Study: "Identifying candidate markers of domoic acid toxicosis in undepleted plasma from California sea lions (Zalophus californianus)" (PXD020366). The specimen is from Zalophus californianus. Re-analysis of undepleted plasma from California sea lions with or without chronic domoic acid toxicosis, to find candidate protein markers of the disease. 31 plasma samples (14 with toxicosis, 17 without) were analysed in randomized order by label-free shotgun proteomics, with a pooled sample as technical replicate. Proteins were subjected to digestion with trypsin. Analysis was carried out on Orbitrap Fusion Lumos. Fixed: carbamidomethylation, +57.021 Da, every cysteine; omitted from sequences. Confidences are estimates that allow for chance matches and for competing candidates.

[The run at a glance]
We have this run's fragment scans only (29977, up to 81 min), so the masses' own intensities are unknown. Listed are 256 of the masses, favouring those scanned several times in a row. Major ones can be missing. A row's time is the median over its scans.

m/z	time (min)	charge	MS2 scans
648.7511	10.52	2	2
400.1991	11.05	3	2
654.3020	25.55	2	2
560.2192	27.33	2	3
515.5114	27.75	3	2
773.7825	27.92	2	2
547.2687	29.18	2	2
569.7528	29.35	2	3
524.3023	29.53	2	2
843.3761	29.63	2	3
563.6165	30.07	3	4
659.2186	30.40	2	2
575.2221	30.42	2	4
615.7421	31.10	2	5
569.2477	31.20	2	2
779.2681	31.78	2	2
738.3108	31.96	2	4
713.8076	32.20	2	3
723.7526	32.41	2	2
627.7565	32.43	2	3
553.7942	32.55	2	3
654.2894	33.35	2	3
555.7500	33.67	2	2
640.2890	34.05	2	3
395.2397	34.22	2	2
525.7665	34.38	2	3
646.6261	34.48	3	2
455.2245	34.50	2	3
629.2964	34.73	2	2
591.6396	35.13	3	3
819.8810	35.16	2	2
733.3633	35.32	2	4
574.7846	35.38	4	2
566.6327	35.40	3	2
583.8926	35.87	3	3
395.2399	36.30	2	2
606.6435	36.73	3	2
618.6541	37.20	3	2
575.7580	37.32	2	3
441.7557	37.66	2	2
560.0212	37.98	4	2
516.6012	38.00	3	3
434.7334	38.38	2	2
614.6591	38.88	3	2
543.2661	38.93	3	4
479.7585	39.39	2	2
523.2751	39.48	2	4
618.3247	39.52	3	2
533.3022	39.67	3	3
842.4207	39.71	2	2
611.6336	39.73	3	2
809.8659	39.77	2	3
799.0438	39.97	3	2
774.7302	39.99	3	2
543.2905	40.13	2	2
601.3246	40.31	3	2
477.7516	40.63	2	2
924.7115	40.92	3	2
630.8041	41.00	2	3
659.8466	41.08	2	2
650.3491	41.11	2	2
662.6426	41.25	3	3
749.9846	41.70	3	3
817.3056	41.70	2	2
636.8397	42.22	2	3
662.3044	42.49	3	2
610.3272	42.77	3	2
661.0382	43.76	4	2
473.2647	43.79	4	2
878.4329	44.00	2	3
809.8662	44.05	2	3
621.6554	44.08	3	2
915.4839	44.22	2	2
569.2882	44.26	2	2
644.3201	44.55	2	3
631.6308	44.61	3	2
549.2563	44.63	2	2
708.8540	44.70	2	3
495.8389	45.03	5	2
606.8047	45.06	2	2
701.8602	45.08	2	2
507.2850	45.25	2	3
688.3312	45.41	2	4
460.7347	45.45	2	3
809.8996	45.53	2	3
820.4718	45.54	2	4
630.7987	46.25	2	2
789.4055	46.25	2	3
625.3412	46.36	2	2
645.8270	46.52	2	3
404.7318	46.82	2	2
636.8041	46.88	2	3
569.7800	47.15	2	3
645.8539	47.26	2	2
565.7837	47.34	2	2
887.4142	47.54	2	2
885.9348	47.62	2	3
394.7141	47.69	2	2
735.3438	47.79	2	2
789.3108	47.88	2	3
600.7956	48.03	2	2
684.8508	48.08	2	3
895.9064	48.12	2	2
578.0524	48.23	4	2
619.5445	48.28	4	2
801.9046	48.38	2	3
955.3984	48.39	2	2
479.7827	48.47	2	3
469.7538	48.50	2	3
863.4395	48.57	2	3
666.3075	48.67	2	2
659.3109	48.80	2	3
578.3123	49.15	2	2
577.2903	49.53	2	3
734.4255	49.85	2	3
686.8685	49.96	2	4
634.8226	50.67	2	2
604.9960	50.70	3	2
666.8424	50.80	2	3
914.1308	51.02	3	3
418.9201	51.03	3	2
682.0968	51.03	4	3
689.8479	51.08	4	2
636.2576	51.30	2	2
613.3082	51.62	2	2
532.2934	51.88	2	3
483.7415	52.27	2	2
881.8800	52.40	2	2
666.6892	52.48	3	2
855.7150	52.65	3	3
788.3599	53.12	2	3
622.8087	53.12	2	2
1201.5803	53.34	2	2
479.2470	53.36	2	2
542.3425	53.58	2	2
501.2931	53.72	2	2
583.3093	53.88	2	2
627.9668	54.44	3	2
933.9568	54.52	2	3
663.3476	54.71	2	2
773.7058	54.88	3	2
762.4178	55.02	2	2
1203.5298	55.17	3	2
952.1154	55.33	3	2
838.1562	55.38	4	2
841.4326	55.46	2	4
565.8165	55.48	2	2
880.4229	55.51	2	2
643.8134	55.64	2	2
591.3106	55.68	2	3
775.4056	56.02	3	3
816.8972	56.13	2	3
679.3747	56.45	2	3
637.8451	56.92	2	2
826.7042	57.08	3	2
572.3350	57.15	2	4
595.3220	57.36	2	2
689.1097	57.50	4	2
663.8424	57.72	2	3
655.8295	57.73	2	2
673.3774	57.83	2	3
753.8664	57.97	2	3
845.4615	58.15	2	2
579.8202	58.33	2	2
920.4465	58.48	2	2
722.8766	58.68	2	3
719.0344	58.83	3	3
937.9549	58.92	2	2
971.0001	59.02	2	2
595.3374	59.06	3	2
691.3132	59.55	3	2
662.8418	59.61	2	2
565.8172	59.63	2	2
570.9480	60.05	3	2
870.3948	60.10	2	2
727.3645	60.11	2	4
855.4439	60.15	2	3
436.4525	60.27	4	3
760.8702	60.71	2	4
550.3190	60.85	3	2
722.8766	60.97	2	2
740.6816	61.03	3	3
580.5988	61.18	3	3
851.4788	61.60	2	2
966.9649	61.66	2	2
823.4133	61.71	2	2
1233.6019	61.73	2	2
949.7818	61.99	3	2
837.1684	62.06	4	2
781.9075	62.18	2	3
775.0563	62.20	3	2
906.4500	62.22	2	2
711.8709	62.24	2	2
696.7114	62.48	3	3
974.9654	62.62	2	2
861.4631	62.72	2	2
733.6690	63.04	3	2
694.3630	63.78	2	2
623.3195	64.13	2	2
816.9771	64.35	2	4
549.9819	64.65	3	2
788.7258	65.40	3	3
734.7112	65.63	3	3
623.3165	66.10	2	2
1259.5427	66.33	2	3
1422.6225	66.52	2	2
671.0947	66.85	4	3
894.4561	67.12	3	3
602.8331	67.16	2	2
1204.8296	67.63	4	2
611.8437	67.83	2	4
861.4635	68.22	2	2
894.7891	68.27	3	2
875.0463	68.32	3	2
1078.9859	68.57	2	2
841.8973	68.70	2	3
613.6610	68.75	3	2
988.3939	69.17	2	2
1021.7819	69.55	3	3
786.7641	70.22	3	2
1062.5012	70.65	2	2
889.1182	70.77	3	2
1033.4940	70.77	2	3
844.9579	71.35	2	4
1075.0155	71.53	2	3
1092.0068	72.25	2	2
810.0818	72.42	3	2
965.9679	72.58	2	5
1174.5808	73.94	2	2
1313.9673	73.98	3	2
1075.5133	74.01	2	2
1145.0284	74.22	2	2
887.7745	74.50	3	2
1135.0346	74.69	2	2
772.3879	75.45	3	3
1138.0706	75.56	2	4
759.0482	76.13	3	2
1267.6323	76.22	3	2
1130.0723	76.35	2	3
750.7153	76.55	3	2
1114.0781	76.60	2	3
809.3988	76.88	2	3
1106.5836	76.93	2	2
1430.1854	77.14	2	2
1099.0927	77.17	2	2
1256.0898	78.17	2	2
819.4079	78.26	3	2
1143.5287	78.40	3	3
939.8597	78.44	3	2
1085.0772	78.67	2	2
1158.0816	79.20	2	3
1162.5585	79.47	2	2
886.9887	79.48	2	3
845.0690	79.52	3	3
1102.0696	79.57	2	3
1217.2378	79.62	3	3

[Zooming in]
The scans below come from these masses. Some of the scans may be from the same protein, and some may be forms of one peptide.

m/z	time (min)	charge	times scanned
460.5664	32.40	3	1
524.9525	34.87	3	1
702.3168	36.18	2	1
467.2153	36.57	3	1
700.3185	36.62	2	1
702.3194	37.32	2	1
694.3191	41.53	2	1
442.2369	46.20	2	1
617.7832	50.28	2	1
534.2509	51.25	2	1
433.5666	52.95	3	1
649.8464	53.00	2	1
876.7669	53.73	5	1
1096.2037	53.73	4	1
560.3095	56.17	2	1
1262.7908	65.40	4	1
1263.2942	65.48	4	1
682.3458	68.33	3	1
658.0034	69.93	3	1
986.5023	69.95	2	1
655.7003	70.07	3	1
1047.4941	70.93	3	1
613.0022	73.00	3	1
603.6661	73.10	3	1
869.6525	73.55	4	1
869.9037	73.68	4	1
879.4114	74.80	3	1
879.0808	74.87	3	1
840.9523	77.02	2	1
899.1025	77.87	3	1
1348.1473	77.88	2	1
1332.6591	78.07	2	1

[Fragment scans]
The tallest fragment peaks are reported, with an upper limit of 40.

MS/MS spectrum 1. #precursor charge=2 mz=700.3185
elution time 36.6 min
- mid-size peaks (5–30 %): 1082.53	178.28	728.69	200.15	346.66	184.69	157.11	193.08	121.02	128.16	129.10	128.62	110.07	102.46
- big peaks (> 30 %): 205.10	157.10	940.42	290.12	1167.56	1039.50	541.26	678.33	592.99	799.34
Interpretation: TMGAVDFHGSYSK
Certainty: confident, 99%
Alternatives: none
Protein: Phosphatidylinositol-glycan-specific phospholipase D (GPLD1, A0A6J2DMD4)
Peak identities: y(5) (541.26) | y(6) +H (678.33) | y(8) +DF (940.42) | y(9) +V (1039.50) | y(11) +GA (1167.56) | b(3) +TMG (290.12) | y(1)-H2O (129.10) | a(2) (205.10) | H immonium (110.07)

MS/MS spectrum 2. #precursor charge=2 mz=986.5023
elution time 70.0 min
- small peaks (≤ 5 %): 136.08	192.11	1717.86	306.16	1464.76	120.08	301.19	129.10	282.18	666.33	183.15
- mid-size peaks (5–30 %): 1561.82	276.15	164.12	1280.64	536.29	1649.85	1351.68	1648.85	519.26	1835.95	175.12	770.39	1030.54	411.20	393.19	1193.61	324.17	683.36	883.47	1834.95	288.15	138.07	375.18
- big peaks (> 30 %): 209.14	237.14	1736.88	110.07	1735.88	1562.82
Interpretation: HVSSPLASYFLSFPYTR
Certainty: confident, 99%
Alternatives: none
Protein: Phosphatidylinositol-glycan-specific phospholipase D (GPLD1, A0A6J2DMD4)
Peak identities: y(1) +R (175.12) | y(4) +PYT (536.29) | y(5) +F (683.36) | y(6) +S (770.39) | y(7) +L (883.47) | y(8) +F (1030.54) | y(9) +Y (1193.61) | y(10) +S (1280.64) | y(11) +A (1351.68) | y(12) +L (1464.76) | y(13) +P (1561.82) | y(14) +S (1648.85) | y(15) +S (1735.88) | y(16) +V (1834.95) | b(2) +HV (237.14) | b(3) +S (324.17) | b(4) +S (411.20) | y(4)-NH3 (519.26) | y(5)-NH3 (666.33) | y(15)-H2O (1717.86) | b(3)-H2O (306.16) | b(4)-H2O (393.19) | a(2) (209.14) | PLA internal (282.18) | H immonium (110.07) | F immonium (120.08) | Y immonium (136.08) | y(13) isotope (1562.82) | y(14) isotope (1649.85) | y(15) isotope (1736.88) | y(16) isotope (1835.95)

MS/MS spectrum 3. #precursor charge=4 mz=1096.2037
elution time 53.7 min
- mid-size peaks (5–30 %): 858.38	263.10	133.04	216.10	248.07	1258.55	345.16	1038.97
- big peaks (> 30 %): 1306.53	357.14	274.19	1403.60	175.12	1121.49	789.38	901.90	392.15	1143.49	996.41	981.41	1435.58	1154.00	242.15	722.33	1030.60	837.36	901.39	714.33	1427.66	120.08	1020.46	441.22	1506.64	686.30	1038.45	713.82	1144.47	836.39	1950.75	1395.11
Interpretation: FDEFFSQSCAPGSDPDSSLCALCSGGSSPAHTCAPNHHER as its M+2 isotope
Certainty: likely, 80%
Alternatives: FDEFFSQ(+0.98)SCAPGSDPDSSLCALCSGGSSPAHTCAPNHHER as its M+1 isotope - unlikely, 5%
Protein: Inhibitor of carbonic anhydrase isoform X1 (LOC113916746, A0A6J2C7W4)
Peak identities (first sequence): y(1) +R (175.12) | y(3) +HE (441.22) | y(6) +PNH (789.38) | y(8) +CA (1020.46) | y(9) +T (1121.49) | y(10) +H (1258.55) | y(12)++ +PA (713.82) | y(18)++ (981.41) | b(2) +FD (263.10) | b(3) +E (392.15) | LCA internal (345.16) | PGSD internal (357.14) | F immonium (120.08) | C(cam) immonium (133.04) | y(12)++ isotope (714.33)

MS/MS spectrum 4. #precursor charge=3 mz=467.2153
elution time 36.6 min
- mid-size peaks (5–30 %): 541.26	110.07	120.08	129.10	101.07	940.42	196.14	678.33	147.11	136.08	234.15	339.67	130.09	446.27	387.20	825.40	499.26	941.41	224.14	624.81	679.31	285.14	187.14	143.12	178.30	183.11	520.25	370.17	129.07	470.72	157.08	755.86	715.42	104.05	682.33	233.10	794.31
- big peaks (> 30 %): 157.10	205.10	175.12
Same neutral mass as scan 1, at another charge and at about the same time. The peaks in common include that scan's y(5), y(6) and y(8).
Interpretation: TMGAVDFHGSYSK
Certainty: confident, 99%
Alternatives: none
Protein: Phosphatidylinositol-glycan-specific phospholipase D (GPLD1, A0A6J2DMD4)
Peak identities: y(1) +K (147.11) | y(2) +S (234.15) | y(5) +GSY (541.26) | y(6) +H (678.33) | y(6)++ (339.67) | y(7) +F (825.40) | y(8) +D (940.42) | y(8)++ (470.72) | y(9)++ +V (520.25) | b(2) +TM (233.10) | y(1)-H2O (129.10) | y(1)-NH3 (130.09) | a(2) (205.10) | GA-CO internal (101.07) | GA internal (129.07) | FH internal (285.14) | M immonium (104.05) | H immonium (110.07) | F immonium (120.08) | Y immonium (136.08)

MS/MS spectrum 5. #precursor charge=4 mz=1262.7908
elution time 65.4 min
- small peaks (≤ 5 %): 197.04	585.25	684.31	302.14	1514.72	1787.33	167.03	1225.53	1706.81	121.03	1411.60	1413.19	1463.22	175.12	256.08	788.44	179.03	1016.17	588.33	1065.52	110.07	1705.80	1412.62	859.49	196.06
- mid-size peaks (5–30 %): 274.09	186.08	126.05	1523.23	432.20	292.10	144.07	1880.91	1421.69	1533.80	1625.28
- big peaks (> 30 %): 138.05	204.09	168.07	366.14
Interpretation: GQFHDVSESTHWTPFLN(+2204.77)ASIHYIR as its M+1 isotope
Certainty: probable, 90%
Alternatives: none
Protein: Phosphatidylinositol-glycan-specific phospholipase D (GPLD1, A0A6J2DMD4)
Peak identities: y(1) +R (175.12) | y(4) +HYI (588.33) | y(6) +SI (788.44) | y(7) +A (859.49) | b(5) (585.25) | b(6) +V (684.31) | b(11) (1225.53) | b(12) +W (1411.60) | oxonium HexNAc fragment (138.05) | oxonium HexNAc fragment (144.07) | oxonium HexNAc-2H2O (168.07) | oxonium HexNAc-H2O (186.08) | oxonium HexNAc (204.09) | oxonium NeuAc-H2O (274.09) | oxonium NeuAc (292.10) | oxonium HexHexNAc (366.14) | Y0++ (1421.69) | Y1++ (1523.23) | Y3++ (1705.80) | DVS internal (302.14) | H immonium (110.07)

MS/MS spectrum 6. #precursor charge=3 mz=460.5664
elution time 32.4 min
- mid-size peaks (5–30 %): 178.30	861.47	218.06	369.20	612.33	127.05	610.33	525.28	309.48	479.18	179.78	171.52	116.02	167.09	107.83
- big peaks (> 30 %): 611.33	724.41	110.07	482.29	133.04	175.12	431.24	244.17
Interpretation: CGISTHIEIGHR
Certainty: confident, 99%
Alternatives: none
Protein: Phosphatidylinositol-glycan-specific phospholipase D (GPLD1, A0A6J2DMD4)
Peak identities: y(1) +R (175.12) | y(3) +GH (369.20) | y(4) +I (482.29) | y(5) +E (611.33) | y(6) +I (724.41) | y(7) +H (861.47) | y(7)++ (431.24) | y(9)++ +ST (525.28) | y(11)++ +GI (610.33) | b(2) +CG (218.06) | a(1) (133.04) | H immonium (110.07)

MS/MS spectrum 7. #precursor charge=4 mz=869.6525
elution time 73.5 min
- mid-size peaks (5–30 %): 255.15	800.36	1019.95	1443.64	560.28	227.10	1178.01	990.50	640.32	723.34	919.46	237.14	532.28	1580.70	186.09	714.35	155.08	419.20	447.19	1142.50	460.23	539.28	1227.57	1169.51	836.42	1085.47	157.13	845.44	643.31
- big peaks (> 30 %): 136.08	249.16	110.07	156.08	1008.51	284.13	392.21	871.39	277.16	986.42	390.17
Interpretation: YLGPEYLTAIANMGQCLHSELQDACTFHVH
Certainty: confident, 99%
Alternatives: none
Protein: Inhibitor of carbonic anhydrase isoform X1 (LOC113916746, A0A6J2C7W4)
Peak identities: y(1) +H (156.08) | y(2) +V (255.15) | y(3) +H (392.21) | y(4) +F (539.28) | y(5) +T (640.32) | y(6) +C (800.36) | y(7) +A (871.39) | y(8) +D (986.42) | y(10) +LQ (1227.57) | y(12) +SE (1443.64) | y(13) +H (1580.70) | y(17)++ (1019.95) | y(18)++ +M (1085.47) | y(19)++ +N (1142.50) | y(20)++ +A (1178.01) | b(2) +YL (277.16) | b(5) +GPE (560.28) | b(6) +Y (723.34) | b(7) +L (836.42) | b(9) +TA (1008.51) | y(2)-H2O (237.14) | y(20)-NH3++ (1169.51) | b(8)-H2O (919.46) | b(9)-H2O (990.50) | a(2) (249.16) | a(5) (532.28) | GP internal (155.08) | AN internal (186.09) | PE internal (227.10) | GPE internal (284.13) | PEY internal (390.17) | GPEY internal (447.19) | H immonium (110.07) | Y immonium (136.08)

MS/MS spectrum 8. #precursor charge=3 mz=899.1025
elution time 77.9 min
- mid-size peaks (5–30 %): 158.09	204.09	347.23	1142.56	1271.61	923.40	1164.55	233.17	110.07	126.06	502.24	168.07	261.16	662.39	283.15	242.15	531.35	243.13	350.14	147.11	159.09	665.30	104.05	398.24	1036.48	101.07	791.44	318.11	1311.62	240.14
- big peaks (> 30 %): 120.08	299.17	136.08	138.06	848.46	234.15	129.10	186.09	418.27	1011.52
Interpretation: NAIVDCSYLQFLEMYGEMLAISK
Certainty: confident, 99%
Alternatives: none
Protein: Phosphatidylinositol-glycan-specific phospholipase D (GPLD1, A0A6J2DMD4)
Peak identities: y(1) +K (147.11) | y(2) +S (234.15) | y(3) +I (347.23) | y(4) +A (418.27) | y(5) +L (531.35) | y(6) +M (662.39) | y(7) +E (791.44) | y(8) +G (848.46) | y(9) +Y (1011.52) | y(10) +M (1142.56) | y(11) +E (1271.61) | b(2) +NA (186.09) | b(3) +I (299.17) | b(4) +V (398.24) | b(8) (923.40) | b(9) +L (1036.48) | b(10) +Q (1164.55) | b(11) +F (1311.62) | y(1)-H2O (129.10) | a(2) (158.09) | FL-CO internal (233.17) | LQ internal (242.15) | LE internal (243.13) | FL internal (261.16) | GEM internal (318.11) | YGE internal (350.14) | Q immonium (101.07) | M immonium (104.05) | F immonium (120.08) | Y immonium (136.08)

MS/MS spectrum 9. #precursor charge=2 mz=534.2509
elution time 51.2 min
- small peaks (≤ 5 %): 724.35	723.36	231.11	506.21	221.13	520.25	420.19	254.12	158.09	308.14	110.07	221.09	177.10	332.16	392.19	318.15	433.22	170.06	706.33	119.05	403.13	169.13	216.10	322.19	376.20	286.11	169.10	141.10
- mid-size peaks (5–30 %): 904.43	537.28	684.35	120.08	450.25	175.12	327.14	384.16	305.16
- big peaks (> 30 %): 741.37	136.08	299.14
Interpretation: YYGFSGAFR
Certainty: confident, 99%
Alternatives: none
Protein: Inhibitor of carbonic anhydrase isoform X1 (LOC113916746, A0A6J2C7W4)
Peak identities: y(1) +R (175.12) | y(2) +F (322.19) | y(4) +GA (450.25) | y(5) +S (537.28) | y(6) +F (684.35) | y(7) +G (741.37) | y(8) +Y (904.43) | b(2) +YY (327.14) | b(3) +G (384.16) | y(1)-NH3 (158.09) | y(2)-NH3 (305.16) | y(3)-NH3 (376.20) | y(4)-NH3 (433.22) | y(5)-NH3 (520.25) | y(7)-H2O (723.36) | y(7)-NH3 (724.35) | a(2) (299.14) | SGA internal (216.10) | YG internal (221.09) | F immonium (120.08) | Y immonium (136.08)

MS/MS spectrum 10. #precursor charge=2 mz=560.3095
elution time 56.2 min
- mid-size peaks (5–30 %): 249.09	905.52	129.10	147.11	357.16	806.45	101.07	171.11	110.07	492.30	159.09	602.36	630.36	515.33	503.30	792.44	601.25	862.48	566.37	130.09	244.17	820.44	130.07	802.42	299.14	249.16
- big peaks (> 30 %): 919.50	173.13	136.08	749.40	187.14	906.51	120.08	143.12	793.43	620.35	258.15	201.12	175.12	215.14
Interpretation: SLGIEQGFLR
Certainty: confident, 99%
Alternatives: none
Protein: Phosphatidylinositol-glycan-specific phospholipase D (GPLD1, A0A6J2DMD4)
Peak identities: y(1) +R (175.12) | y(4) +GFL (492.30) | y(5) +Q (620.35) | y(6) +E (749.40) | y(7) +I (862.48) | y(8) +G (919.50) | b(2) +SL (201.12) | b(3) +G (258.15) | a(2) (173.13) | Q immonium (101.07) | F immonium (120.08)

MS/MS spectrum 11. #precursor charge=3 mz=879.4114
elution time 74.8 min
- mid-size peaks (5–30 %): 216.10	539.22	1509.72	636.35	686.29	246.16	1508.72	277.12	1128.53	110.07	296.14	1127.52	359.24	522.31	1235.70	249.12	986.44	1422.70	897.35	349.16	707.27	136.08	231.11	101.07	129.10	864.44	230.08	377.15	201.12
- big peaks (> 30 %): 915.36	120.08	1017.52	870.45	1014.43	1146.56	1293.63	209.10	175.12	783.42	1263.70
Interpretation: AHSAGDFGGDVLSQFEFSFNYLAR as its M+1 isotope
Certainty: confident, 98%
Alternatives: none
Protein: Phosphatidylinositol-glycan-specific phospholipase D (GPLD1, A0A6J2DMD4)
Peak identities: y(1) +R (175.12) | y(2) +A (246.16) | y(3) +L (359.24) | y(4) +Y (522.31) | y(5) +N (636.35) | y(6) +F (783.42) | y(7) +S (870.45) | y(8) +F (1017.52) | y(9) +E (1146.56) | y(10) +F (1293.63) | y(12) +SQ (1508.72) | b(2) +AH (209.10) | b(3) +S (296.14) | b(6) +AGD (539.22) | b(7) +F (686.29) | b(10) +GGD (915.36) | b(11) +V (1014.43) | b(12) +L (1127.52) | b(10)-H2O (897.35) | a(11) (986.44) | LS internal (201.12) | SQ internal (216.10) | GGD internal (230.08) | FE-CO internal (249.12) | FE internal (277.12) | GDFG internal (377.15) | Q immonium (101.07) | H immonium (110.07) | F immonium (120.08) | Y immonium (136.08) | y(12) isotope (1509.72)

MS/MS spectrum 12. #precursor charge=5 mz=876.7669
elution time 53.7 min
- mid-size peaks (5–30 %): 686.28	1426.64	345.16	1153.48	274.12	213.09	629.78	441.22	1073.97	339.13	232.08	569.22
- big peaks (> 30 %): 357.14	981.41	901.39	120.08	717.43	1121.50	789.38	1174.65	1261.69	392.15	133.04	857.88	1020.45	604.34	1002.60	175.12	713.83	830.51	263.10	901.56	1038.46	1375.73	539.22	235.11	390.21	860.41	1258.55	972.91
Interpretation: FDEFFSQSCAPGSDPDSSLCALCSGGSSPAHTCAPNHHER
Certainty: probable, 90%
Alternatives: none
Protein: Inhibitor of carbonic anhydrase isoform X1 (LOC113916746, A0A6J2C7W4)
Peak identities: y(1) +R (175.12) | y(3) +HE (441.22) | y(6) +PNH (789.38) | y(7) +A (860.41) | y(8) +C (1020.45) | y(9) +T (1121.50) | y(10) +H (1258.55) | y(10)++ (629.78) | y(12) +PA (1426.64) | y(12)++ (713.83) | y(16)++ (857.88) | y(17)++ +S (901.39) | y(18)++ +C (981.41) | y(21)++ +CAL (1153.48) | b(2) +FD (263.10) | b(3) +E (392.15) | b(4) +F (539.22) | b(5) +F (686.28) | y(18)-NH3++ (972.91) | a(2) (235.11) | DP internal (213.09) | CA internal (232.08) | LC internal (274.12) | LCA internal (345.16) | PGSD internal (357.14) | PGSDPD internal (569.22) | F immonium (120.08) | C(cam) immonium (133.04)

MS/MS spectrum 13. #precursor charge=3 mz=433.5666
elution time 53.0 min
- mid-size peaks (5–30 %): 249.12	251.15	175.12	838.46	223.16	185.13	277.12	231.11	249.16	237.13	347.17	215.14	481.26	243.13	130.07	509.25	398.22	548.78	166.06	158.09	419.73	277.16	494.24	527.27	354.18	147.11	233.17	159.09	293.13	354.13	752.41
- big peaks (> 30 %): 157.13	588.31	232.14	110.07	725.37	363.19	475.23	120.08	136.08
Interpretation: ALEFLHLQDGR
Certainty: confident, 99%
Alternatives: none
Protein: Phosphatidylinositol-glycan-specific phospholipase D (GPLD1, A0A6J2DMD4)
Peak identities: y(1) +R (175.12) | y(2) +G (232.14) | y(3) +D (347.17) | y(4) +Q (475.23) | y(5) +L (588.31) | y(6) +H (725.37) | y(6)++ (363.19) | y(7) +L (838.46) | y(7)++ (419.73) | b(2) +AL (185.13) | y(1)-NH3 (158.09) | y(9)-H2O++ (548.78) | a(2) (157.13) | LE-CO internal (215.14) | LH-CO internal (223.16) | LE internal (243.13) | EF-CO internal (249.12) | LH internal (251.15) | EF internal (277.12) | FLH internal (398.22) | HLQD internal (494.24) | EFLH internal (527.27) | H immonium (110.07) | F immonium (120.08)

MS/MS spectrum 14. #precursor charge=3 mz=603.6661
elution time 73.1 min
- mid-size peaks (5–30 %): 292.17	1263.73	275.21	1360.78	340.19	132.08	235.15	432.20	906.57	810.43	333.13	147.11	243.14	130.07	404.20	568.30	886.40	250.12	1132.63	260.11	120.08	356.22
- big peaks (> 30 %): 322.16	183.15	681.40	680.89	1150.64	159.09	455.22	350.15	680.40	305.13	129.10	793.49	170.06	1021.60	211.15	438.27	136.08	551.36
Interpretation: WYVPIEDLLEIYKK
Certainty: confident, 99%
Alternatives: none
Protein: Phosphatidylinositol-glycan-specific phospholipase D (GPLD1, A0A6J2DMD4)
Peak identities: y(1) +K (147.11) | y(2) +K (275.21) | y(3) +Y (438.27) | y(4) +I (551.36) | y(5) +E (680.40) | y(6) +L (793.49) | y(7) +L (906.57) | y(8) +D (1021.60) | y(9) +E (1150.64) | y(10) +I (1263.73) | y(11) +P (1360.78) | y(11)++ (680.89) | b(2) +WY (350.15) | y(1)-H2O (129.10) | y(9)-H2O (1132.63) | a(2) (322.16) | PI-CO internal (183.15) | PI internal (211.15) | IE internal (243.14) | YK internal (292.17) | PIE internal (340.19) | LLE internal (356.22) | PIED internal (455.22) | PIEDL internal (568.30) | Y immonium (136.08) | W immonium (159.09) | y(11)++ isotope (681.40)

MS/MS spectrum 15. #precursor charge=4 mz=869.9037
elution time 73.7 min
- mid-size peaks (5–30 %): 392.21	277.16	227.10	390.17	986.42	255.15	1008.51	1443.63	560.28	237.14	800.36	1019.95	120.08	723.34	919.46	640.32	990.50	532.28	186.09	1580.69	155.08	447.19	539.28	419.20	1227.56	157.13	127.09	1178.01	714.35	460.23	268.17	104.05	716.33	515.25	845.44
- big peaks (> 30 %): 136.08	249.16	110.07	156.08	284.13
Interpretation: YLGPEYLTAIANMGQCLHSELQDACTFHVH as its M+1 isotope
Certainty: confident, 99%
Alternatives: none
Protein: Inhibitor of carbonic anhydrase isoform X1 (LOC113916746, A0A6J2C7W4)
Peak identities: y(1) +H (156.08) | y(2) +V (255.15) | y(3) +H (392.21) | y(4) +F (539.28) | y(5) +T (640.32) | y(6) +C (800.36) | y(8) +DA (986.42) | y(10) +LQ (1227.56) | y(12) +SE (1443.63) | y(13) +H (1580.69) | y(17)++ (1019.95) | y(20)++ +ANM (1178.01) | b(2) +YL (277.16) | b(5) +GPE (560.28) | b(6) +Y (723.34) | b(9) +LTA (1008.51) | y(2)-H2O (237.14) | b(8)-H2O (919.46) | b(9)-H2O (990.50) | a(2) (249.16) | a(5) (532.28) | GP-CO internal (127.09) | GP internal (155.08) | AN internal (186.09) | PE internal (227.10) | LGP internal (268.17) | GPE internal (284.13) | PEY internal (390.17) | GPEY internal (447.19) | M immonium (104.05) | H immonium (110.07) | F immonium (120.08) | Y immonium (136.08)

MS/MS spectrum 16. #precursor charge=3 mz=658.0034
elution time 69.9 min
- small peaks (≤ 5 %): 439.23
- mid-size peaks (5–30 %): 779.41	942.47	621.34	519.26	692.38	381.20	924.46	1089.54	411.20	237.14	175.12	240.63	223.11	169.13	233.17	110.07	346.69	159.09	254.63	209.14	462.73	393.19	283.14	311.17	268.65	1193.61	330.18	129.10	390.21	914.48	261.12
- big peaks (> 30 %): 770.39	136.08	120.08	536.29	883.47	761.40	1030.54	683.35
The same neutral mass as scan 2, at another charge and at about the same time. Recurring here: that scan's b(4), y(1), y(4), y(5), y(6), y(7), y(8) and y(9).
Interpretation: HVSSPLASYFLSFPYTR
Certainty: confident, 99%
Alternatives: none
Protein: Phosphatidylinositol-glycan-specific phospholipase D (GPLD1, A0A6J2DMD4)
Peak identities: y(1) +R (175.12) | y(3) +YT (439.23) | y(4) +P (536.29) | y(4)++ (268.65) | y(5) +F (683.35) | y(6) +S (770.39) | y(7) +L (883.47) | y(8) +F (1030.54) | y(9) +Y (1193.61) | b(2) +HV (237.14) | b(4) +SS (411.20) | b(5)++ +P (254.63) | b(6) +L (621.34) | b(6)++ (311.17) | b(7) +A (692.38) | b(7)++ (346.69) | b(8) +S (779.41) | b(8)++ (390.21) | b(9) +Y (942.47) | b(10) +F (1089.54) | y(4)-NH3 (519.26) | b(4)-H2O (393.19) | b(8)-H2O (761.40) | b(8)-H2O++ (381.20) | b(9)-H2O (924.46) | b(9)-H2O++ (462.73) | a(2) (209.14) | a(9) (914.48) | PY internal (261.12) | H immonium (110.07) | F immonium (120.08) | Y immonium (136.08)

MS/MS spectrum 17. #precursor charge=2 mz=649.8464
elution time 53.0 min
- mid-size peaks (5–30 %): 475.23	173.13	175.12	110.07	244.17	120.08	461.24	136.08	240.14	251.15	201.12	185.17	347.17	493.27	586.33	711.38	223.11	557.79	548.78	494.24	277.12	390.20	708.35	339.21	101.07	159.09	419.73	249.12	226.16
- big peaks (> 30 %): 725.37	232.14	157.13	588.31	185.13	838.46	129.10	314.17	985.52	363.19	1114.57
Same neutral mass as scan 13, in a different charge state and at about the same time. Shared peaks include scan 13's y(2), y(3), y(4), y(5), y(6), y(6)++, y(7) and y(7)++.
Interpretation: ALEFLHLQDGR
Certainty: confident, 99%
Alternatives: none
Protein: Phosphatidylinositol-glycan-specific phospholipase D (GPLD1, A0A6J2DMD4)
Peak identities: y(1) +R (175.12) | y(2) +G (232.14) | y(3) +D (347.17) | y(4) +Q (475.23) | y(5) +L (588.31) | y(6) +H (725.37) | y(6)++ (363.19) | y(7) +L (838.46) | y(7)++ (419.73) | y(8) +F (985.52) | y(8)++ (493.27) | y(9) +E (1114.57) | y(9)++ (557.79) | b(2) +AL (185.13) | b(3) +E (314.17) | b(4) +F (461.24) | b(6) +LH (711.38) | y(6)-NH3 (708.35) | y(9)-H2O++ (548.78) | a(2) (157.13) | EF-CO internal (249.12) | LH internal (251.15) | EF internal (277.12) | LEF internal (390.20) | HLQD internal (494.24) | Q immonium (101.07) | H immonium (110.07) | F immonium (120.08)

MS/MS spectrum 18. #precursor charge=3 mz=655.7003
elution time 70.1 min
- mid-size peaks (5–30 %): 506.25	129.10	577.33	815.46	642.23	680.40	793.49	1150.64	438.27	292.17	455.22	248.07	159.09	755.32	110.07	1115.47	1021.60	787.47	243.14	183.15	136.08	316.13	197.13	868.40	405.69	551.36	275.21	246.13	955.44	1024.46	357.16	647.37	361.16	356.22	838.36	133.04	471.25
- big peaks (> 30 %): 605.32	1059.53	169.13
Against scan 14, the neutral mass is about 156.10 Da heavier. Recurring here: scan 14's y(2), y(3), y(4), y(5), y(6), y(8) and y(9). Moved by the same mass: scan 14's b(2) to 506.25 (b(3) here).
Interpretation: RWYVPIEDLLEIYKK
Certainty: confident, 99%
Alternatives: none
Protein: Phosphatidylinositol-glycan-specific phospholipase D (GPLD1, A0A6J2DMD4)
Peak identities: y(2) +KK (275.21) | y(3) +Y (438.27) | y(4) +I (551.36) | y(5) +E (680.40) | y(6) +L (793.49) | y(8) +DL (1021.60) | y(9) +E (1150.64) | b(3) +RWY (506.25) | b(4) +V (605.32) | b(6) +PI (815.46) | b(8) +ED (1059.53) | y(1)-H2O (129.10) | a(4) (577.33) | a(6) (787.47) | VP-CO internal (169.13) | VP internal (197.13) | IE internal (243.14) | YK internal (292.17) | LLE internal (356.22) | PIED internal (455.22) | IEDL internal (471.25) | Y immonium (136.08) | W immonium (159.09)

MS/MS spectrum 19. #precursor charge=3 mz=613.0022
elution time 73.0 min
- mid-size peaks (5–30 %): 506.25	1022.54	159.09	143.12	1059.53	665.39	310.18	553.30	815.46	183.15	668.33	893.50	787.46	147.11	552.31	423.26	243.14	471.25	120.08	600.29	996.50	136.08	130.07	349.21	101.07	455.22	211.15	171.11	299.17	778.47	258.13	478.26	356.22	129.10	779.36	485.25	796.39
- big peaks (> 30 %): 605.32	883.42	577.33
Compared with scan 18, this peptide measures about 128.09 Da lighter. Shared peaks include that scan's b(3), b(4), b(6) and b(8). Moved by the same mass: scan 18's y(2) to 147.11 (y(1) here), y(3) to 310.18 (y(2) here), y(4) to 423.26 (y(3) here), y(5) to 552.31 (y(4) here), y(6) to 665.39 (y(5) here).
Interpretation: RWYVPIEDLLEIYK
Certainty: confident, 99%
Alternatives: none
Protein: Phosphatidylinositol-glycan-specific phospholipase D (GPLD1, A0A6J2DMD4)
Peak identities: y(1) +K (147.11) | y(2) +Y (310.18) | y(3) +I (423.26) | y(4) +E (552.31) | y(5) +L (665.39) | y(6) +L (778.47) | y(7) +D (893.50) | y(8) +E (1022.54) | b(3) +RWY (506.25) | b(4) +V (605.32) | b(6) +PI (815.46) | b(8) +ED (1059.53) | y(1)-H2O (129.10) | a(3) (478.26) | a(4) (577.33) | a(6) (787.46) | PI-CO internal (183.15) | PI internal (211.15) | IE internal (243.14) | LLE internal (356.22) | PIED internal (455.22) | IEDL internal (471.25) | Y immonium (136.08) | W immonium (159.09)

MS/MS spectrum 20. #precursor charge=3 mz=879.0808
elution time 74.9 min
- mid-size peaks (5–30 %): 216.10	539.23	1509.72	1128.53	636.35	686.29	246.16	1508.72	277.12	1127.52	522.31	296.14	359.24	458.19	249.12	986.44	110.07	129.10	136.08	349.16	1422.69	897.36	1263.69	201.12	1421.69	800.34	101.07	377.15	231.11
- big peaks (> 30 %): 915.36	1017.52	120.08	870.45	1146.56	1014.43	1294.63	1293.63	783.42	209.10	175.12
Interpretation: AHSAGDFGGDVLSQFEFSFNYLAR
Certainty: confident, 99%
Alternatives: none
Protein: Phosphatidylinositol-glycan-specific phospholipase D (GPLD1, A0A6J2DMD4)
Peak identities: y(1) +R (175.12) | y(2) +A (246.16) | y(3) +L (359.24) | y(4) +Y (522.31) | y(5) +N (636.35) | y(6) +F (783.42) | y(7) +S (870.45) | y(8) +F (1017.52) | y(9) +E (1146.56) | y(10) +F (1293.63) | y(11) +Q (1421.69) | y(12) +S (1508.72) | b(2) +AH (209.10) | b(3) +S (296.14) | b(6) +AGD (539.23) | b(7) +F (686.29) | b(9) +GG (800.34) | b(10) +D (915.36) | b(10)++ (458.19) | b(11) +V (1014.43) | b(12) +L (1127.52) | b(10)-H2O (897.36) | a(11) (986.44) | LS internal (201.12) | SQ internal (216.10) | FE-CO internal (249.12) | FE internal (277.12) | GDFG internal (377.15) | Q immonium (101.07) | H immonium (110.07) | F immonium (120.08) | Y immonium (136.08) | b(12) isotope (1128.53) | y(10) isotope (1294.63) | y(11) isotope (1422.69) | y(12) isotope (1509.72)

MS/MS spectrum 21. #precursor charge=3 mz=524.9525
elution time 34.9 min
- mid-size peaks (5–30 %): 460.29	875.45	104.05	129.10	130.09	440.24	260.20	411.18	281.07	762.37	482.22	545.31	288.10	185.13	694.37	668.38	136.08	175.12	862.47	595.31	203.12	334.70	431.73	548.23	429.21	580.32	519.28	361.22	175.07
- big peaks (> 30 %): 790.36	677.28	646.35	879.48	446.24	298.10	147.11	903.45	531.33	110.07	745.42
Interpretation: CHLAIVPNHAVVSR
Certainty: confident, 99%
Alternatives: none
Protein: Inhibitor of carbonic anhydrase isoform X1 (LOC113916746, A0A6J2C7W4)
Peak identities: y(1) +R (175.12) | y(3) +VS (361.22) | y(4) +V (460.29) | y(5) +A (531.33) | y(6) +H (668.38) | y(6)++ (334.70) | y(8) +PN (879.48) | y(8)++ (440.24) | b(2) +CH (298.10) | b(3) +L (411.18) | b(4) +A (482.22) | b(5) +I (595.31) | b(6) +V (694.37) | y(8)-NH3 (862.47) | y(8)-NH3++ (431.73) | prec-NH3+++ (519.28) | H immonium (110.07)

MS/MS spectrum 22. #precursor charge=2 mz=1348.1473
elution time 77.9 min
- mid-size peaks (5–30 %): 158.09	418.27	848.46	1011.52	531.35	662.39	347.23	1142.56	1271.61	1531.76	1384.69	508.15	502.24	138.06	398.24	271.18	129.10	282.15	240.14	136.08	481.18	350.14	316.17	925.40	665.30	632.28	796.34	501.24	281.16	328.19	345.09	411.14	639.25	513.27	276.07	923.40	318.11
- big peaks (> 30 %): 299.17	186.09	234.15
The same neutral mass as scan 8, in a different charge state and at about the same time. Shared peaks include that scan's y(3), y(4), y(5), y(6), y(8), y(9), y(10) and y(11).
Interpretation: NAIVDCSYLQFLEMYGEMLAISK
Certainty: confident, 99%
Alternatives: none
Protein: Phosphatidylinositol-glycan-specific phospholipase D (GPLD1, A0A6J2DMD4)
Peak identities: y(2) +SK (234.15) | y(3) +I (347.23) | y(4) +A (418.27) | y(5) +L (531.35) | y(6) +M (662.39) | y(8) +GE (848.46) | y(9) +Y (1011.52) | y(10) +M (1142.56) | y(11) +E (1271.61) | y(12) +L (1384.69) | y(13) +F (1531.76) | b(2) +NA (186.09) | b(3) +I (299.17) | b(4) +V (398.24) | b(5) +D (513.27) | b(8) +CSY (923.40) | y(1)-H2O (129.10) | b(3)-H2O (281.16) | b(3)-NH3 (282.15) | a(2) (158.09) | a(3) (271.18) | DC internal (276.07) | MLA internal (316.17) | GEM internal (318.11) | IVD internal (328.19) | YGE internal (350.14) | CSY internal (411.14) | EMYG internal (481.18) | Y immonium (136.08)

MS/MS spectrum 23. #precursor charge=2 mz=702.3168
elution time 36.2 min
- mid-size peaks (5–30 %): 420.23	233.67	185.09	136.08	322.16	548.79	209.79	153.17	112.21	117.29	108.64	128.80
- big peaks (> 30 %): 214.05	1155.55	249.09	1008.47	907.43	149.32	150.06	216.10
Interpretation: TM(+15.99)FTGSSQQSWK
Certainty: probable, 90%
Alternatives: none
Protein: Phosphatidylinositol-glycan-specific phospholipase D (GPLD1, A0A6J2DMD4)
Peak identities: y(3) +SWK (420.23) | y(8) (907.43) | y(9) +T (1008.47) | y(10) +F (1155.55) | b(2) +TM(+15.99) (249.09) | b(2)-CH4SO (185.09)

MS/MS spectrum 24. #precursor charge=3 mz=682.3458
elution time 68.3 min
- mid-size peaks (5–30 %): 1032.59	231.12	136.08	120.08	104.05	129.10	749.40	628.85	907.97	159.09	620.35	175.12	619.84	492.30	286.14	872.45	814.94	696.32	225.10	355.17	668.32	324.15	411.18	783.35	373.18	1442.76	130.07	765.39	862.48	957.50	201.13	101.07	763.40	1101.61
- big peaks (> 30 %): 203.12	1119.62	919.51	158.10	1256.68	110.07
Compared with scan 10, this peptide measures about 925.41 Da heavier. The peaks in common include scan 10's y(1), y(4), y(5), y(6), y(7) and y(8).
Interpretation: MVADVSWHSLGIEQGFLR
Certainty: confident, 99%
Alternatives: none
Protein: Phosphatidylinositol-glycan-specific phospholipase D (GPLD1, A0A6J2DMD4)
Peak identities: y(1) +R (175.12) | y(4) +GFL (492.30) | y(5) +Q (620.35) | y(6) +E (749.40) | y(7) +I (862.48) | y(8) +G (919.51) | y(9) +L (1032.59) | y(10) +S (1119.62) | y(11) +H (1256.68) | y(11)++ (628.85) | y(12) +W (1442.76) | y(14)++ +VS (814.94) | y(15)++ +D (872.45) | y(16)++ +A (907.97) | y(17)++ +V (957.50) | b(2) +MV (231.12) | y(10)-H2O (1101.61) | y(11)-H2O++ (619.84) | a(2) (203.12) | SL internal (201.13) | HS internal (225.10) | VAD internal (286.14) | WH internal (324.15) | ADVS internal (373.18) | SWH internal (411.18) | Q immonium (101.07) | M immonium (104.05) | H immonium (110.07) | F immonium (120.08) | W immonium (159.09)

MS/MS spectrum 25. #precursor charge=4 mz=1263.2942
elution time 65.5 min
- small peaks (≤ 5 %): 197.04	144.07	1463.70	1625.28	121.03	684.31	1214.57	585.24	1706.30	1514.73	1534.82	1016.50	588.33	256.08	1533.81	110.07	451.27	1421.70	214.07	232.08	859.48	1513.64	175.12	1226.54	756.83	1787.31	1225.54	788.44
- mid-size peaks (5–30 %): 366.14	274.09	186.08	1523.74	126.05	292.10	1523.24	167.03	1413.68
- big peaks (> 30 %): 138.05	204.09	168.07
Interpretation: GQFHDVSESTHWTPFLNASIHYIR with an N-glycan of about 2206 Da, composition not settled, taking the precursor as the M+2 isotope peak
Certainty: probable, 90%
Alternatives: none
Protein: Phosphatidylinositol-glycan-specific phospholipase D (GPLD1, A0A6J2DMD4)
Peak identities: y(1) +R (175.12) | y(3) +YI (451.27) | y(4) +H (588.33) | y(6) +SI (788.44) | y(7) +A (859.48) | b(5) (585.24) | b(6) +V (684.31) | b(11) (1225.54) | b(13)++ +WT (756.83) | oxonium HexNAc fragment (138.05) | oxonium HexNAc fragment (144.07) | oxonium HexNAc-2H2O (168.07) | oxonium HexNAc-H2O (186.08) | oxonium HexNAc (204.09) | oxonium NeuAc-H2O (274.09) | oxonium NeuAc (292.10) | oxonium HexHexNAc (366.14) | Y0++ (1421.70) | Y1++ (1523.24) | H immonium (110.07) | b(11) isotope (1226.54) | Y1++ isotope (1523.74)

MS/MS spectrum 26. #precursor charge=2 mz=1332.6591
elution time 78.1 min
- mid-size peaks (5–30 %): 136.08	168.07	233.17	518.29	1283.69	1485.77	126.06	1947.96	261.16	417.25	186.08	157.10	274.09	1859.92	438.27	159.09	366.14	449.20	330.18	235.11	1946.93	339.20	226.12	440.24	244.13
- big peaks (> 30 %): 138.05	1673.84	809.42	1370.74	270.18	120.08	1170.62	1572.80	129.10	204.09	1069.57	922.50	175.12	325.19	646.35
Interpretation: GVLFSVDSWTSDSLTFLYQTLER
Certainty: confident, 99%
Alternatives: none
Protein: Phosphatidylinositol-glycan-specific phospholipase D (GPLD1, A0A6J2DMD4)
Peak identities: y(1) +R (175.12) | y(4) +TLE (518.29) | y(5) +Q (646.35) | y(6) +Y (809.42) | y(7) +L (922.50) | y(8) +F (1069.57) | y(9) +T (1170.62) | y(10) +L (1283.69) | y(11) +S (1370.74) | y(12) +D (1485.77) | y(13) +S (1572.80) | y(14) +T (1673.84) | y(15) +W (1859.92) | b(2) +GV (157.10) | b(3) +L (270.18) | b(4) +F (417.25) | a(2) (129.10) | LF-CO internal (233.17) | FS internal (235.11) | LF internal (261.16) | FSVD internal (449.20) | F immonium (120.08) | Y immonium (136.08) | W immonium (159.09)

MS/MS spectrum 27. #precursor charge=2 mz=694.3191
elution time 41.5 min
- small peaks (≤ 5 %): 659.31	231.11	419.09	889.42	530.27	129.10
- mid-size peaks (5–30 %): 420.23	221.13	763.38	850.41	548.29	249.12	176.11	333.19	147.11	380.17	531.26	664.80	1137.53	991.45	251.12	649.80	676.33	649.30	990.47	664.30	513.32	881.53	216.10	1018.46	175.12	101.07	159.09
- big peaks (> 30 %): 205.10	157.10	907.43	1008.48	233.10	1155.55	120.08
Against scan 23, this peptide measures about 16.00 Da lighter. Recurring here: that scan's y(3), y(8), y(9) and y(10). Shifted by that mass: scan 23's b(2) to 233.10.
Interpretation: TMFTGSSQQSWK
Certainty: confident, 99%
Alternatives: none
Protein: Phosphatidylinositol-glycan-specific phospholipase D (GPLD1, A0A6J2DMD4)
Peak identities: y(1) +K (147.11) | y(2) +W (333.19) | y(3) +S (420.23) | y(4) +Q (548.29) | y(6) +SQ (763.38) | y(7) +S (850.41) | y(8) +G (907.43) | y(9) +T (1008.48) | y(10) +F (1155.55) | b(2) +TM (233.10) | b(3) +F (380.17) | y(1)-H2O (129.10) | y(4)-H2O (530.27) | y(4)-NH3 (531.26) | y(5)-NH3 (659.31) | y(8)-H2O (889.42) | y(9)-H2O (990.47) | y(9)-NH3 (991.45) | y(10)-H2O (1137.53) | a(2) (205.10) | SQ internal (216.10) | FT-CO internal (221.13) | FT-H2O internal (231.11) | FT internal (249.12) | Q immonium (101.07) | F immonium (120.08) | W immonium (159.09)

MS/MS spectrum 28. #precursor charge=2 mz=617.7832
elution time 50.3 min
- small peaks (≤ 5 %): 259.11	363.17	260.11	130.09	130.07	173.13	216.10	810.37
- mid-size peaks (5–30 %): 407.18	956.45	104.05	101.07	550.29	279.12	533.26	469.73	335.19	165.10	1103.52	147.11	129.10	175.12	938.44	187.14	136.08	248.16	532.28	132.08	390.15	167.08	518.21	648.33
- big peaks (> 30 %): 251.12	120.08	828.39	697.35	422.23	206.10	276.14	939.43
Interpretation: MFQMFQSSTK
Certainty: confident, 99%
Alternatives: none
Protein: Inhibitor of carbonic anhydrase isoform X1 (LOC113916746, A0A6J2C7W4)
Peak identities: y(1) +K (147.11) | y(2) +T (248.16) | y(3) +S (335.19) | y(4) +S (422.23) | y(5) +Q (550.29) | y(6) +F (697.35) | y(7) +M (828.39) | y(8) +Q (956.45) | y(9) +F (1103.52) | b(2) +MF (279.12) | b(3) +Q (407.18) | y(1)-H2O (129.10) | y(1)-NH3 (130.09) | y(5)-H2O (532.28) | y(5)-NH3 (533.26) | y(8)-H2O (938.44) | y(8)-NH3 (939.43) | y(8)-H2O++ (469.73) | b(3)-NH3 (390.15) | a(2) (251.12) | QS internal (216.10) | QM internal (260.11) | FQ internal (276.14) | FQS internal (363.17) | Q immonium (101.07) | M immonium (104.05) | F immonium (120.08)

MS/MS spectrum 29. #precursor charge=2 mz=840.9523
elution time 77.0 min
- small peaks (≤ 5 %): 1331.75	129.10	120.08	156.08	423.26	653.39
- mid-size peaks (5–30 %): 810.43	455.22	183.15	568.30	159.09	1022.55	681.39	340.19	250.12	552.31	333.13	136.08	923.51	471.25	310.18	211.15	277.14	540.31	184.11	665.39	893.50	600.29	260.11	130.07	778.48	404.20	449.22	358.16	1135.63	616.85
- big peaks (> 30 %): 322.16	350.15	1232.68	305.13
Against scan 14, the neutral mass is about 128.09 Da lighter. Shared peaks include that scan's b(2). Moved by the same mass: that scan's y(4) to 423.26 (y(3) here), y(5) to 552.31 (y(4) here), y(6) to 665.39 (y(5) here), y(7) to 778.48 (y(6) here), y(8) to 893.50 (y(7) here).
Interpretation: WYVPIEDLLEIYK
Certainty: probable, 90%
Alternatives: none
Protein: Phosphatidylinositol-glycan-specific phospholipase D (GPLD1, A0A6J2DMD4)
Peak identities: y(2) +YK (310.18) | y(3) +I (423.26) | y(4) +E (552.31) | y(5) +L (665.39) | y(6) +L (778.48) | y(7) +D (893.50) | y(8) +E (1022.55) | y(9) +I (1135.63) | y(10) +P (1232.68) | y(10)++ (616.85) | y(11) +V (1331.75) | b(2) +WY (350.15) | b(3) +V (449.22) | y(1)-H2O (129.10) | a(2) (322.16) | PI-CO internal (183.15) | PI internal (211.15) | PIE internal (340.19) | IED internal (358.16) | PIED internal (455.22) | IEDL internal (471.25) | PIEDL internal (568.30) | PIEDLL internal (681.39) | Y immonium (136.08) | W immonium (159.09)

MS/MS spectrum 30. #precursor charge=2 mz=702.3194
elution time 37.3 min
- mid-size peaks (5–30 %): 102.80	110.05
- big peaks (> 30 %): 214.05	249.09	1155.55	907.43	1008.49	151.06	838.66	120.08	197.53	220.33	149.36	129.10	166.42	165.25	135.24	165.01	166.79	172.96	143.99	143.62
The same precursor as scan 23. Recurring here: scan 23's b(2), y(8), y(9) and y(10).
Interpretation: TM(+15.99)FTGSSQQSWK
Certainty: probable, 90%
Alternatives: none
Protein: Phosphatidylinositol-glycan-specific phospholipase D (GPLD1, A0A6J2DMD4)
Peak identities: y(8) (907.43) | y(9) +T (1008.49) | y(10) +F (1155.55) | b(2) +TM(+15.99) (249.09) | y(1)-H2O (129.10) | F immonium (120.08)

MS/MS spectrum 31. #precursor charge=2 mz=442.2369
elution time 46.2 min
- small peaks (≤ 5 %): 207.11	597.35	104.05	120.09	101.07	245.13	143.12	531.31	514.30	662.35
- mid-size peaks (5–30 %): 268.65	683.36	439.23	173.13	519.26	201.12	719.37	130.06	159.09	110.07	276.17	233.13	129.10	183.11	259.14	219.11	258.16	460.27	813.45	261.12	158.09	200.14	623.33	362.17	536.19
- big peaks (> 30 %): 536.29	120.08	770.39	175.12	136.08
Relative to scan 16, this peptide measures about 1088.53 Da lighter. Recurring here: that scan's y(1), y(3), y(4), y(4)++, y(5) and y(6).
Interpretation: LSFPYTR
Certainty: confident, 99%
Alternatives: none
Protein: Phosphatidylinositol-glycan-specific phospholipase D (GPLD1, A0A6J2DMD4)
Peak identities: y(1) +R (175.12) | y(2) +T (276.17) | y(3) +Y (439.23) | y(4) +P (536.29) | y(4)++ (268.65) | y(5) +F (683.36) | y(6) +S (770.39) | b(2) +LS (201.12) | y(1)-NH3 (158.09) | y(2)-NH3 (259.14) | y(4)-NH3 (519.26) | b(2)-H2O (183.11) | a(2) (173.13) | PY-CO internal (233.13) | FP internal (245.13) | PY internal (261.12) | PYT internal (362.17) | F immonium (120.08) | Y immonium (136.08)

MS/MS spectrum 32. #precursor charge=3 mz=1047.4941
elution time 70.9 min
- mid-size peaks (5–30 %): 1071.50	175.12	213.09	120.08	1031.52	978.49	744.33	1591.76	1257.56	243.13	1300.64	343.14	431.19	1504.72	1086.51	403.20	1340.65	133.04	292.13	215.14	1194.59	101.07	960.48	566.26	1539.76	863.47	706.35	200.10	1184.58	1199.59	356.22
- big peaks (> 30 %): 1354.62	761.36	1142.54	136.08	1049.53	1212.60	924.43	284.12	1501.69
Interpretation: ELLLEHQDAYQAGAVFPDAFYPSLCER as its M+1 isotope
Certainty: probable, 90%
Alternatives: none
Protein: Phosphatidylinositol-glycan-specific phospholipase D (GPLD1, A0A6J2DMD4)
Peak identities: y(1) +R (175.12) | y(6) (761.36) | y(7) +Y (924.43) | y(8) +F (1071.50) | y(9) +A (1142.54) | y(10) +D (1257.56) | y(11) +P (1354.62) | y(12) +F (1501.69) | b(2) +EL (243.13) | b(3) +L (356.22) | b(7) (863.47) | b(8) +D (978.49) | b(9) +A (1049.53) | b(10) +Y (1212.60) | b(11) +Q (1340.65) | b(12)++ +A (706.35) | b(14) +GA (1539.76) | y(6)-NH3 (744.33) | b(8)-H2O (960.48) | b(9)-H2O (1031.52) | b(10)-H2O (1194.59) | a(2) (215.14) | QA internal (200.10) | PD internal (213.09) | PDA internal (284.12) | YQ internal (292.13) | FPDA internal (431.19) | Q immonium (101.07) | F immonium (120.08) | C(cam) immonium (133.04) | Y immonium (136.08)

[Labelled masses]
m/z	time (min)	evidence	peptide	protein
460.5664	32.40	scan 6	CGISTHIEIGHR	GPLD1
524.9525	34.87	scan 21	CHLAIVPNHAVVSR	Inhibitor of carbonic anhydrase isoform X1 (A0A6J2C7W4)
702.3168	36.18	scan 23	TM(+15.99)FTGSSQQSWK	GPLD1
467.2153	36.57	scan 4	TMGAVDFHGSYSK	GPLD1
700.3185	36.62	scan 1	TMGAVDFHGSYSK	GPLD1
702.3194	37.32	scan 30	TM(+15.99)FTGSSQQSWK	GPLD1
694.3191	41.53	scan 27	TMFTGSSQQSWK	GPLD1
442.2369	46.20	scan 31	LSFPYTR	GPLD1
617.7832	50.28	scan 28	MFQMFQSSTK	Inhibitor of carbonic anhydrase isoform X1 (A0A6J2C7W4)
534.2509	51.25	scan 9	YYGFSGAFR	Inhibitor of carbonic anhydrase isoform X1 (A0A6J2C7W4)
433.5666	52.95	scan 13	ALEFLHLQDGR	GPLD1
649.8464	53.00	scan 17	ALEFLHLQDGR	GPLD1
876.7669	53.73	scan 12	FDEFFSQSCAPGSDPDSSLCALCSGGSSPAHTCAPNHHER	Inhibitor of carbonic anhydrase isoform X1 (A0A6J2C7W4)
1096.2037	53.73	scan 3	FDEFFSQSCAPGSDPDSSLCALCSGGSSPAHTCAPNHHER as its M+2 isotope (uncertain)	Inhibitor of carbonic anhydrase isoform X1 (A0A6J2C7W4)
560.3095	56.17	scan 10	SLGIEQGFLR	GPLD1
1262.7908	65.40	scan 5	GQFHDVSESTHWTPFLN(+2204.77)ASIHYIR as its M+1 isotope	GPLD1
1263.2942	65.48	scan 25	GQFHDVSESTHWTPFLNASIHYIR plus an N-glycan near 2206 Da; its composition is open, taking the precursor as the M+2 isotope peak	GPLD1
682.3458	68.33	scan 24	MVADVSWHSLGIEQGFLR	GPLD1
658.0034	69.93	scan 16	HVSSPLASYFLSFPYTR	GPLD1
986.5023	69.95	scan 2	HVSSPLASYFLSFPYTR	GPLD1
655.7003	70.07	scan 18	RWYVPIEDLLEIYKK	GPLD1
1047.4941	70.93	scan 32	ELLLEHQDAYQAGAVFPDAFYPSLCER as its M+1 isotope	GPLD1
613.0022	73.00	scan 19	RWYVPIEDLLEIYK	GPLD1
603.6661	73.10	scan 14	WYVPIEDLLEIYKK	GPLD1
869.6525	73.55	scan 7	YLGPEYLTAIANMGQCLHSELQDACTFHVH	Inhibitor of carbonic anhydrase isoform X1 (A0A6J2C7W4)
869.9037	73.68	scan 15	YLGPEYLTAIANMGQCLHSELQDACTFHVH as its M+1 isotope	Inhibitor of carbonic anhydrase isoform X1 (A0A6J2C7W4)
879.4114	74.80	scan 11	AHSAGDFGGDVLSQFEFSFNYLAR as its M+1 isotope	GPLD1
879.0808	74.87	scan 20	AHSAGDFGGDVLSQFEFSFNYLAR	GPLD1
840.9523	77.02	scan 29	WYVPIEDLLEIYK	GPLD1
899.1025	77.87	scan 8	NAIVDCSYLQFLEMYGEMLAISK	GPLD1
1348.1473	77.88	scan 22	NAIVDCSYLQFLEMYGEMLAISK	GPLD1
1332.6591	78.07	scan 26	GVLFSVDSWTSDSLTFLYQTLER	GPLD1

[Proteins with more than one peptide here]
- Scans 1, 2, 4, 5, 6, 8, 10, 11, 13, 14, 16, 17, 18, 19, 20, 22, 23, 24, 25, 26, 27, 29, 30, 31 and 32: 17 peptides of Phosphatidylinositol-glycan-specific phospholipase D (GPLD1, A0A6J2DMD4). These scans cover residues 27-49, 54-104, 129-198, 208-230, 329-351 and 355-383 of its 843 residues.
- Scans 3, 7, 9, 12, 15, 21 and 28: 5 peptides of Inhibitor of carbonic anhydrase isoform X1 (LOC113916746, A0A6J2C7W4). These scans cover residues 495-543, 598-611, 638-647 and 670-699 of its 699 residues.